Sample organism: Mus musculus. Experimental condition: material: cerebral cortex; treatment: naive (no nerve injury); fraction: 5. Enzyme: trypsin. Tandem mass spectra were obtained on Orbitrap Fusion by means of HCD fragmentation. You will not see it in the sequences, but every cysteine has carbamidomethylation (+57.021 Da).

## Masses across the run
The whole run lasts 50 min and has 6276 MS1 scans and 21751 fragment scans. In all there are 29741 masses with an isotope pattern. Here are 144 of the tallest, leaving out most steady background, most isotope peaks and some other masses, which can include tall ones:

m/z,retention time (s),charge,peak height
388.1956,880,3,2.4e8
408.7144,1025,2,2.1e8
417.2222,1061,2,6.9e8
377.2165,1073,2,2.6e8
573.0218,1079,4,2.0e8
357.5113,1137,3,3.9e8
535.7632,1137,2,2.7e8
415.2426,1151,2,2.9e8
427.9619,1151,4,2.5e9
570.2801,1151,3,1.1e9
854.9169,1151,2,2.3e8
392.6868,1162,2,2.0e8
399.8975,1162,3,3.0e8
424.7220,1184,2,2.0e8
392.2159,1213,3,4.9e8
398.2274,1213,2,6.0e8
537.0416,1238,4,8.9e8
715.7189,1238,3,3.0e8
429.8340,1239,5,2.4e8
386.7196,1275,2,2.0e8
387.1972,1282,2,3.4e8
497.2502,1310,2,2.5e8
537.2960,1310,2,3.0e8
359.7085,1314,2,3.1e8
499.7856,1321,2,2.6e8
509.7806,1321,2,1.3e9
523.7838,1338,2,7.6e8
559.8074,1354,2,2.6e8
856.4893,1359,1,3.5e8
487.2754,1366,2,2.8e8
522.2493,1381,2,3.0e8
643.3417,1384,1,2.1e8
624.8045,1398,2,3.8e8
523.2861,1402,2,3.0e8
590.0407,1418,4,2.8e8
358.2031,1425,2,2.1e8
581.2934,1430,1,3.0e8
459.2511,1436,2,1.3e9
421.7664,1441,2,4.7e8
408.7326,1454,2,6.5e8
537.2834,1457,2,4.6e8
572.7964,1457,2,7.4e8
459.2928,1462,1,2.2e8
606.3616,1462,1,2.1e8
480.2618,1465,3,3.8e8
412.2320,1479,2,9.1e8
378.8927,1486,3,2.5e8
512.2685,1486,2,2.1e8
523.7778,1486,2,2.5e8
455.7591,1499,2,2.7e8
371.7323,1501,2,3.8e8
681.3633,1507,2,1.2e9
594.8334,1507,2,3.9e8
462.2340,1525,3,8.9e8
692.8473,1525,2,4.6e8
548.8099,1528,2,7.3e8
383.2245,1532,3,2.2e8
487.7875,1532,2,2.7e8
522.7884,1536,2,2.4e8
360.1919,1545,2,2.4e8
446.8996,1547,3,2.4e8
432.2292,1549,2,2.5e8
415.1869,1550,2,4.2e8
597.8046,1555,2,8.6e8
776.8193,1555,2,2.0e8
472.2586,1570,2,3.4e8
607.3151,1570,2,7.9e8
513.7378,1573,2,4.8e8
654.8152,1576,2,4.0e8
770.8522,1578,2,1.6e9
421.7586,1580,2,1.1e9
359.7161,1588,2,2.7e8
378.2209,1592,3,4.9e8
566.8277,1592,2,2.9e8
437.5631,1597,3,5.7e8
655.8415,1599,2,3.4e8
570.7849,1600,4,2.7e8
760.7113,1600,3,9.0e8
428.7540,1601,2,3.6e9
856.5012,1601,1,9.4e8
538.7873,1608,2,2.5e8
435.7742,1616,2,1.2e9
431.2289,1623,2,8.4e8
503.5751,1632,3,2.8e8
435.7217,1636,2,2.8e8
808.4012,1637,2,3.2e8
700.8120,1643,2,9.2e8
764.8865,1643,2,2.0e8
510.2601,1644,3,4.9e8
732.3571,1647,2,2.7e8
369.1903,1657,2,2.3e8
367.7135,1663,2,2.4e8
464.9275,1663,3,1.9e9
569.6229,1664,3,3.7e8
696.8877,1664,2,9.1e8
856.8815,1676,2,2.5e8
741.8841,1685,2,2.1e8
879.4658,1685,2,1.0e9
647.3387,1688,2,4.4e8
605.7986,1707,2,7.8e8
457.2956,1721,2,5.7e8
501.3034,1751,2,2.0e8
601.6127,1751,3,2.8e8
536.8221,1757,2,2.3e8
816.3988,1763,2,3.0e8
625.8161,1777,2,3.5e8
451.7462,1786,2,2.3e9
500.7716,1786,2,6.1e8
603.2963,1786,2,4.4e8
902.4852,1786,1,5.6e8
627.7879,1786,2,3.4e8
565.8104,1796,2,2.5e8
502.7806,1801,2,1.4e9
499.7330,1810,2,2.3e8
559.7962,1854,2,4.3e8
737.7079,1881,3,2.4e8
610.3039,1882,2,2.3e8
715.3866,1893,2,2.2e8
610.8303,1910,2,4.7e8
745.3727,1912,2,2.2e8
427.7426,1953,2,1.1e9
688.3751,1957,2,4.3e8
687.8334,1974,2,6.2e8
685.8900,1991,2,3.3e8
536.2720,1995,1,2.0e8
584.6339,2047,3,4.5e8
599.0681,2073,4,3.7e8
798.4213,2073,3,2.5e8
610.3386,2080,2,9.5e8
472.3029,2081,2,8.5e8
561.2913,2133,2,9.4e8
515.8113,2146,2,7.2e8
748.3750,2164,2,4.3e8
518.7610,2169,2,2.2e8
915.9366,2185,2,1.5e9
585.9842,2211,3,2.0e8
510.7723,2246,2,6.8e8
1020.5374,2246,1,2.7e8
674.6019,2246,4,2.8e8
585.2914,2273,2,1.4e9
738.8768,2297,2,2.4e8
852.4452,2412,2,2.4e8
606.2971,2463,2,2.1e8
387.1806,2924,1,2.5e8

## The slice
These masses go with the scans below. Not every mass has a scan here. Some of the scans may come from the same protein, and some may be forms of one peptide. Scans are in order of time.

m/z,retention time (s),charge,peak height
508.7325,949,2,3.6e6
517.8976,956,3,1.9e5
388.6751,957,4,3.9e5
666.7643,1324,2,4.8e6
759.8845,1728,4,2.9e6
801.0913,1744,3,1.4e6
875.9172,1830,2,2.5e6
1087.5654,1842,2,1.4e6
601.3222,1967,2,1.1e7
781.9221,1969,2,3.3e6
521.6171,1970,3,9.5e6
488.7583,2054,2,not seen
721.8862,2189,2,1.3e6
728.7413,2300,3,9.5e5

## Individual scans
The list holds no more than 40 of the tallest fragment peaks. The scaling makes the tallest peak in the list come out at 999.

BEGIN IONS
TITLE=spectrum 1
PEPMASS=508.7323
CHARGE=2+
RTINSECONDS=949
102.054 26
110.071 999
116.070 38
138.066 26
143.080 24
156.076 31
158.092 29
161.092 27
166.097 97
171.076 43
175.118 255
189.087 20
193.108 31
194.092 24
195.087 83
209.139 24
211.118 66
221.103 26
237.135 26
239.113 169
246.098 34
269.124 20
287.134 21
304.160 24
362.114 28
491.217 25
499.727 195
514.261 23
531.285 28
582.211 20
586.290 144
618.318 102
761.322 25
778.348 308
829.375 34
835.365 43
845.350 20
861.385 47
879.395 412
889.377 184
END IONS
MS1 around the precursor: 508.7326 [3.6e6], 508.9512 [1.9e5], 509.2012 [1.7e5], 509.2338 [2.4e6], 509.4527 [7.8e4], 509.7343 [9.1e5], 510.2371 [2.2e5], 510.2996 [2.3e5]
Fragment ions: 175.12 is y1 +R; 304.16 is y2 +E; 531.29 is y4 +NL; 618.32 is y5 +S; 778.35 is y6 +C; 879.40 is y7 +T; 239.11 is b2 +HT; 158.09 is y1-NH3; 287.13 is y2-NH3; 514.26 is y4-NH3; 761.32 is y6-NH3; 861.39 is y7-H2O; 221.10 is b2-H2O; 582.21 is b5-H2O; 211.12 is a2; 499.73 is p-H2O++; 362.11 is internal CSN; 102.05 is imm(E); 110.07 is imm(H)
Proposed sequence: HTCSNLER (confidence 99%)
From: Clavesin-1 (Clvs1, Q9D4C9)

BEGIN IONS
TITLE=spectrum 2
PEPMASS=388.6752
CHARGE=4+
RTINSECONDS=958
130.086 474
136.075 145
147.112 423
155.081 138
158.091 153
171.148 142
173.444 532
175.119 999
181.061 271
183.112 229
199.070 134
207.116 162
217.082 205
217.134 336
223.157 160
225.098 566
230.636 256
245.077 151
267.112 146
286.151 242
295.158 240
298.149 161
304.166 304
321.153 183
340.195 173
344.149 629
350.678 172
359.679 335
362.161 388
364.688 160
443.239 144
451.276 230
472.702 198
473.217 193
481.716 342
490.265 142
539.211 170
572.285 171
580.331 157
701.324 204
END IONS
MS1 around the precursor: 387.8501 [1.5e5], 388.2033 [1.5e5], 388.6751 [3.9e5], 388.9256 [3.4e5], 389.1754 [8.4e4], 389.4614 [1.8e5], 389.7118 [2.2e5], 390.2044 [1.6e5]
Fragment ions: 175.12 is y1 +R; 304.17 is y2 +E; 230.64 is y3++ +R; 295.16 is y4++ +E; 359.68 is y5++ +E; 481.72 is y7++ +ED; 225.10 is b2 +SH; 362.16 is b3 +H; 158.09 is y1-NH3; 286.15 is y2-H2O; 443.24 is y3-NH3; 572.29 is y4-NH3; 701.32 is y5-NH3; 350.68 is y5-H2O++; 472.70 is y7-H2O++; 344.15 is b3-H2O; 217.08 is internal DE-CO; 245.08 is internal DE
Proposed sequence: SHHLDEDEERER (confidence 99%)
From: BTB/POZ domain-containing adapter for CUL3-mediated RhoA degradation protein 3 (Kctd10, Q922M3)

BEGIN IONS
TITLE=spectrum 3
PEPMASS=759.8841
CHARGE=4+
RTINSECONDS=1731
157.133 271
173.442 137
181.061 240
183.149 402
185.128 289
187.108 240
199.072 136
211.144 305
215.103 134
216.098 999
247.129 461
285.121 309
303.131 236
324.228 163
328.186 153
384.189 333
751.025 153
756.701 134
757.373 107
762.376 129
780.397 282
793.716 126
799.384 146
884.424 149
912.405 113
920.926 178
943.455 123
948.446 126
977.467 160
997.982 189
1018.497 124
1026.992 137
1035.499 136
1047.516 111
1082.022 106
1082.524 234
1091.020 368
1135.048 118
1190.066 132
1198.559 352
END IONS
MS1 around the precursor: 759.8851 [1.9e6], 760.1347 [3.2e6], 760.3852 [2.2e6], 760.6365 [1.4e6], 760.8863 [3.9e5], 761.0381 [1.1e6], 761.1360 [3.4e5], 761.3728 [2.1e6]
Fragment ions: 247.13 is y2 +LD; 216.10 is b2 +SQ; 303.13 is b3 +S; 1026.99 is b19++; 756.70 is b21+++ +NT; 1198.56 is b22++ +Q; 799.38 is b22+++; 762.38 is y14-H2O++; 199.07 is b2-NH3; 285.12 is b3-H2O; 384.19 is b4-H2O; 1018.50 is b19-NH3++; 1190.07 is b22-NH3++; 157.13 is internal LA-CO; 183.15 is internal PL-CO; 185.13 is internal LA; 187.11 is internal SV; 211.14 is internal PL; 324.23 is internal PLL; 328.19 is internal VVE
Proposed sequence: SQSVVEAGTLKHEEKGENENTQPLLALD (confidence 60%); or another sequence or form (confidence 40%)
From: Clavesin-1 (Clvs1, Q9D4C9), if the peptide is right

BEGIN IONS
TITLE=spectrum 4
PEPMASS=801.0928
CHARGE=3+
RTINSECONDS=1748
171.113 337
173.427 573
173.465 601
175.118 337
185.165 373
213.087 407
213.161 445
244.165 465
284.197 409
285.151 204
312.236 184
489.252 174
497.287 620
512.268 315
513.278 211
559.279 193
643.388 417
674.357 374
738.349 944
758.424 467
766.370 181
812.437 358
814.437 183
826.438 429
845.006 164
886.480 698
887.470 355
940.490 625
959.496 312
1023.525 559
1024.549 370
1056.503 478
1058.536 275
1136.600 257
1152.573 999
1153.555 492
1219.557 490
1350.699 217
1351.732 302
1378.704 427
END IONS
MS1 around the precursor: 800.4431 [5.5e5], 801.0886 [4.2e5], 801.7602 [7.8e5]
Fragment ions: 175.12 is y1 +R; 643.39 is y5; 758.42 is y6 +D; 886.48 is y7 +Q; 1023.53 is y8 +H; 512.27 is y8++; 1136.60 is y9 +L; 826.44 is b7; 940.49 is b8 +N; 1152.57 is b10 +PD; 513.28 is y4-NH3; 674.36 is y11-NH3++
Proposed sequence: ARLELNENPDILHQDIQQVR (confidence 90%)
From: Clavesin-1 (Clvs1, Q9D4C9)

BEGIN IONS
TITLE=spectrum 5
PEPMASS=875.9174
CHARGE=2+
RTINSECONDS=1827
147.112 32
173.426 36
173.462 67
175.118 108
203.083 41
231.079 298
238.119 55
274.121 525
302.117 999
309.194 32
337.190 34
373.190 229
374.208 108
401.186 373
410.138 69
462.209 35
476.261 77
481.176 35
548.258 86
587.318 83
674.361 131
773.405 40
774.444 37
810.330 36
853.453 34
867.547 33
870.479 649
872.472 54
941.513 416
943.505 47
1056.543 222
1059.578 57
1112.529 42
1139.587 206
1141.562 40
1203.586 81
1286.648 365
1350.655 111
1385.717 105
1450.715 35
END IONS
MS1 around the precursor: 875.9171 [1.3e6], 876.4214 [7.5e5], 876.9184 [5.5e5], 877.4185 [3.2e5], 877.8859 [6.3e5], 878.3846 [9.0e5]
Fragment ions: 175.12 is y1 +R; 374.21 is y4 +GAA; 587.32 is y7 +GGV; 674.36 is y8 +S; 870.48 is y10 +PV; 941.51 is y11 +A; 1056.54 is y12 +D; 1203.59 is y13 +M[Oxidation]; 1350.66 is y14 +F; 231.08 is b2 +[Acetyl]-MG; 302.12 is b3 +A; 401.19 is b4 +V; 548.26 is b5 +F; 810.33 is b7 +M[Oxidation]D; 853.45 is y10-NH3; 1139.59 is y13-CH4SO; 1286.65 is y14-CH4SO; 1385.72 is y15-CH4SO; 203.08 is a2; 274.12 is a3; 373.19 is a4; 410.14 is internal FM[Oxidation]D; 481.18 is internal FM[Oxidation]DA
Proposed sequence: [Acetyl]-MGAVFM[Oxidation]DAPVSGGVGAAR (confidence 90%)
From: 3-hydroxyisobutyrate dehydrogenase, mitochondrial (Hibadh, Q99L13)

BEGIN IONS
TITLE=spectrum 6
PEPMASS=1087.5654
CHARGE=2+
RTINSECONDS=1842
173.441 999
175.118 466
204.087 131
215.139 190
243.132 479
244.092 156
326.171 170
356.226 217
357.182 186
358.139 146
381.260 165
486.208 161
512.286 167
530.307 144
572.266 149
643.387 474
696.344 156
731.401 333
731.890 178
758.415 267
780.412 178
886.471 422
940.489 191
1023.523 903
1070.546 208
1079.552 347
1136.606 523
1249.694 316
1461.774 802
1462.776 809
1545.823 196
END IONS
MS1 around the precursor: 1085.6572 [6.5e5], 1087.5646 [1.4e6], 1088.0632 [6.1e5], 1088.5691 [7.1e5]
Relative to scan 4, this peptide measures about 227.14 Da lighter. The peaks in common include scan 4's y1, y5, y6, y7, y8 and y9.
Fragment ions: 175.12 is y1 +R; 530.31 is y4 +QQV; 643.39 is y5 +I; 758.42 is y6 +D; 886.47 is y7 +Q; 1023.52 is y8 +H; 1136.61 is y9 +L; 1249.69 is y10 +I; 1461.77 is y12 +PD; 731.40 is y12++; 243.13 is b2 +LE; 215.14 is a2; 244.09 is internal NE; 326.17 is internal PDI; 1462.78 is y12 13C
Proposed sequence: LELNENPDILHQDIQQVR (confidence 99%)
From: Clavesin-1 (Clvs1, Q9D4C9)

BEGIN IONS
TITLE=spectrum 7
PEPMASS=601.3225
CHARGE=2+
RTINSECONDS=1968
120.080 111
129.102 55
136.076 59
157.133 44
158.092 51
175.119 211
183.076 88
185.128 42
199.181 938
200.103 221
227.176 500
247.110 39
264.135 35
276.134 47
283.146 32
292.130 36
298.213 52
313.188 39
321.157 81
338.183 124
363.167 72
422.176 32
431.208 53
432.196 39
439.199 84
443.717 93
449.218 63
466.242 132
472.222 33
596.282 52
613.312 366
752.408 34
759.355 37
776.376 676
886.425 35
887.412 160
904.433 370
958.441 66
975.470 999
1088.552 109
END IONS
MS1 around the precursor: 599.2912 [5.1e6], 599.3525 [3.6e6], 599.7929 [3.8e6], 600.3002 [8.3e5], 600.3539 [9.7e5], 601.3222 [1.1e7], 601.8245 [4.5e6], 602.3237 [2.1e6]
Fragment ions: 175.12 is y1 +R; 338.18 is y2 +Y; 466.24 is y3 +Q; 613.31 is y4 +F; 776.38 is y5 +Y; 904.43 is y6 +Q; 975.47 is y7 +A; 1088.55 is y8 +L; 227.18 is b2 +LL; 298.21 is b3 +A; 158.09 is y1-NH3; 321.16 is y2-NH3; 449.22 is y3-NH3; 596.28 is y4-NH3; 887.41 is y6-NH3; 958.44 is y7-NH3; 199.18 is a2; 157.13 is internal LA-CO; 185.13 is internal LA; 200.10 is internal AQ; 264.14 is internal QY-CO; 276.13 is internal FQ; 292.13 is internal QY; 313.19 is internal LAQ; 363.17 is internal AQY; 439.20 is internal QYF; 120.08 is imm(F); 136.08 is imm(Y)
Proposed sequence: LLAQYFQYR (confidence 99%)
From: Clavesin-1 (Clvs1, Q9D4C9)

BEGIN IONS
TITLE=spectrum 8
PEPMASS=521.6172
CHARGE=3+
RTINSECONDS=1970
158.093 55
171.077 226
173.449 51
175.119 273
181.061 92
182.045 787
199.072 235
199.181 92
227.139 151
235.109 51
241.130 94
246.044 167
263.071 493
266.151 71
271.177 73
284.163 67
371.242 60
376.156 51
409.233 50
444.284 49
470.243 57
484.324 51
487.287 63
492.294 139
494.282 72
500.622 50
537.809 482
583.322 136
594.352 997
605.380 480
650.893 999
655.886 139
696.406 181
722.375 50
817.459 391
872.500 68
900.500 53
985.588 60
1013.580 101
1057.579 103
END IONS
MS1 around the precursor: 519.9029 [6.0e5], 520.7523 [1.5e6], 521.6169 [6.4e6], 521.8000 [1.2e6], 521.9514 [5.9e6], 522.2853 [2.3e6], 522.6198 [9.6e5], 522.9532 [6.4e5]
Fragment ions: 175.12 is y1 +R; 492.29 is y4 +GFL; 605.38 is y5 +I; 817.46 is y7 +PD; 409.23 is y7++; 487.29 is y8++ +R; 537.81 is y9++ +T; 594.35 is y10++ +I; 650.89 is y11++ +I; 263.07 is b2 +DM[Oxidation]; 376.16 is b3 +I; 158.09 is y1-NH3; 271.18 is y2-NH3; 1057.58 is y9-NH3; 199.07 is b2-CH4SO; 371.24 is internal ITR; 484.32 is internal IITR
Proposed sequence: DM[Oxidation]IITRPDIGFLR (confidence 99%)
From: Clavesin-1 (Clvs1, Q9D4C9)

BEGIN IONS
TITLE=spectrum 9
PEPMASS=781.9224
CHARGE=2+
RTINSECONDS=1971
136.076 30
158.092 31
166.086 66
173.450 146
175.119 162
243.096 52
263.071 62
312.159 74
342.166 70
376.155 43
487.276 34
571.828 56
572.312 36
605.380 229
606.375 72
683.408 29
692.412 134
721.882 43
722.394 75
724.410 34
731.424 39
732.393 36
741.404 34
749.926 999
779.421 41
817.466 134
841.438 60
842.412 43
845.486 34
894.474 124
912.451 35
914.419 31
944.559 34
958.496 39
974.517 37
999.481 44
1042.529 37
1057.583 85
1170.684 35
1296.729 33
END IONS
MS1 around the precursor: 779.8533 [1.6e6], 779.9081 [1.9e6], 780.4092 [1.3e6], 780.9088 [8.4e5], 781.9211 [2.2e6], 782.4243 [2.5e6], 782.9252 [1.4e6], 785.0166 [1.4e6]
The same neutral mass as scan 8, at another charge and at about the same time. Shared peaks include scan 8's b2, b3, y1, y5, y7 and y8++.
Fragment ions: 175.12 is y1 +R; 605.38 is y5; 817.47 is y7 +PD; 487.28 is y8++ +R; 724.41 is y12++; 263.07 is b2 +DM[Oxidation]; 376.16 is b3 +I; 158.09 is y1-NH3; 1057.58 is y9-NH3; 1170.68 is y10-NH3; 692.41 is y12-CH4SO++; 312.16 is b3-CH4SO; 894.47 is b8-CH4SO; 749.93 is p-CH4SO++
Proposed sequence: DM[Oxidation]IITRPDIGFLR (confidence 99%)
From: Clavesin-1 (Clvs1, Q9D4C9)

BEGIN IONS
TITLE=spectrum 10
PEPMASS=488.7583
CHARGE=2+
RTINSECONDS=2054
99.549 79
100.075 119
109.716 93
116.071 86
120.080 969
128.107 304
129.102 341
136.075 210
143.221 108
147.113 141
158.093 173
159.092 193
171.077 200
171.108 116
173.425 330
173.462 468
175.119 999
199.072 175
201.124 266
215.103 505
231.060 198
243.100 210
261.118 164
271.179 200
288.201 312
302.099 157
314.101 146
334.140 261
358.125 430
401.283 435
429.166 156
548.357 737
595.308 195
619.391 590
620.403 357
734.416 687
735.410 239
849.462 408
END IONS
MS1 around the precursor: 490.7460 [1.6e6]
Fragment ions: 175.12 is y1 +R; 288.20 is y2 +L; 401.28 is y3 +I; 548.36 is y4 +F; 619.39 is y5 +A; 734.42 is y6 +D; 849.46 is y7 +D; 243.10 is b2 +[Delta:H(2)C(2)]-TD; 358.13 is b3 +D; 429.17 is b4 +A; 158.09 is y1-NH3; 271.18 is y2-NH3; 100.08 is a1; 215.10 is a2; 231.06 is internal DD; 302.10 is internal DDA; 334.14 is internal DAF; 120.08 is imm(F)
Proposed sequence: [Delta:H(2)C(2)]-TDDAFILR (confidence 90%)
From: Clavesin-1 (Clvs1, Q9D4C9) (or a close relative)

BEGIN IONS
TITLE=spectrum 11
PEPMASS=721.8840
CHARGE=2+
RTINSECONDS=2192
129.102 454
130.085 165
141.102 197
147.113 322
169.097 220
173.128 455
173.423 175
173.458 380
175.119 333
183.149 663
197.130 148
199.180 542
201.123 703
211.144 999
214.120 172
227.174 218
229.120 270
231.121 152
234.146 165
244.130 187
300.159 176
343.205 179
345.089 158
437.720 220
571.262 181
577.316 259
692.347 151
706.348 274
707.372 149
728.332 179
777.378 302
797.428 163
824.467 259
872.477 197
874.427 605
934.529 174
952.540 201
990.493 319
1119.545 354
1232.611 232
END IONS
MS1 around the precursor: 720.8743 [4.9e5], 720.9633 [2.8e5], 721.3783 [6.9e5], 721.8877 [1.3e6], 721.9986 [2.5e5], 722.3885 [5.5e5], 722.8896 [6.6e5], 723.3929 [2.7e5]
Fragment ions: 175.12 is y1 +R; 343.21 is y3 +PA; 577.32 is y5 +SF; 692.35 is y6 +D; 990.49 is y9 +GLQ; 1119.55 is y10 +E; 1232.61 is y11 +I; 211.14 is b2 +[Delta:H(2)C(2)]-LA; 183.15 is a2
Proposed sequence: [Delta:H(2)C(2)]-LAIEGLQDSFPAR (confidence 80%); or another sequence or form (confidence 20%)
From: Clavesin-1 (Clvs1, Q9D4C9) (or a close relative), if the peptide is right

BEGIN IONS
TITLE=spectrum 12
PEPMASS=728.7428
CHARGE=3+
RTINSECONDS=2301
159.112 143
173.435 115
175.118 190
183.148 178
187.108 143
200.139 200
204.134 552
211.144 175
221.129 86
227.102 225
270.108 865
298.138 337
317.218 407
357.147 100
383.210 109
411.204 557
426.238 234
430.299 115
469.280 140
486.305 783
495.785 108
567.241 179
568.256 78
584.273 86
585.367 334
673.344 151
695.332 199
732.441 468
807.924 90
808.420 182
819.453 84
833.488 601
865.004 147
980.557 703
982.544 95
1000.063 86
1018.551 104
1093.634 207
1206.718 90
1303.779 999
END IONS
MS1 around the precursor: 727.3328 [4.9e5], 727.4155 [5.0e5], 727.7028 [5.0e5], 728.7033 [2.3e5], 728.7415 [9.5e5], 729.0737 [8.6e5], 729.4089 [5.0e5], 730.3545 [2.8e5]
Fragment ions: 175.12 is y1 +R; 486.31 is y4 +PTL; 585.37 is y5 +V; 732.44 is y6 +F; 833.49 is y7 +T; 980.56 is y8 +F; 1093.63 is y9 +I; 1206.72 is y10 +L; 1303.78 is y11 +P; 865.00 is y15++; 187.11 is b2 +VS; 469.28 is y4-NH3; 159.11 is a2; 183.15 is internal PL-CO; 200.14 is internal AK; 211.14 is internal PL; 227.10 is internal PE; 270.11 is internal PGD; 298.14 is internal PEA; 426.24 is internal PEAK; 567.24 is internal PGDPEA
Proposed sequence: VSPGDPEAKPLIFTFVPTLR (confidence 99%)
From: Muscular LMNA-interacting protein (Mlip, Q5FW52)

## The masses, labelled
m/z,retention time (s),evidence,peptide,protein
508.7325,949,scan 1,HTCSNLER,Clvs1
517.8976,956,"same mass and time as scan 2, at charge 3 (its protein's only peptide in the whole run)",SHHLDEDEERER,Kctd10 (rests on one peptide)
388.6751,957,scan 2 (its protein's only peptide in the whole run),SHHLDEDEERER,Kctd10 (rests on one peptide)
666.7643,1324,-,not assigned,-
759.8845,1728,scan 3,SQSVVEAGTLKHEEKGENENTQPLLALD (uncertain),"Clvs1, if the peptide is right"
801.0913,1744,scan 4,ARLELNENPDILHQDIQQVR,Clvs1
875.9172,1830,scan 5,[Acetyl]-MGAVFM[Oxidation]DAPVSGGVGAAR,Hibadh
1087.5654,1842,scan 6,LELNENPDILHQDIQQVR,Clvs1
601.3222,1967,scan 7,LLAQYFQYR,Clvs1
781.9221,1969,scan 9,DM[Oxidation]IITRPDIGFLR,Clvs1
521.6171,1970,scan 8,DM[Oxidation]IITRPDIGFLR,Clvs1
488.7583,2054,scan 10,[Delta:H(2)C(2)]-TDDAFILR,Clvs1 (or a close relative)
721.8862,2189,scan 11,[Delta:H(2)C(2)]-LAIEGLQDSFPAR (uncertain),"Clvs1 (or a close relative), if the peptide is right"
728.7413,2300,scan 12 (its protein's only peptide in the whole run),VSPGDPEAKPLIFTFVPTLR,Mlip (rests on one peptide)

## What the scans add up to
- Scans 1, 4, 6, 7, 8, 9 and 10: 6 peptides of Clavesin-1 (Clvs1, Q9D4C9). These scans cover residues 38-78, 93-101 and 310-317 of its 354 residues. 1 of the peptides could also come from a close relative. Scans 3 and 11 may belong here too.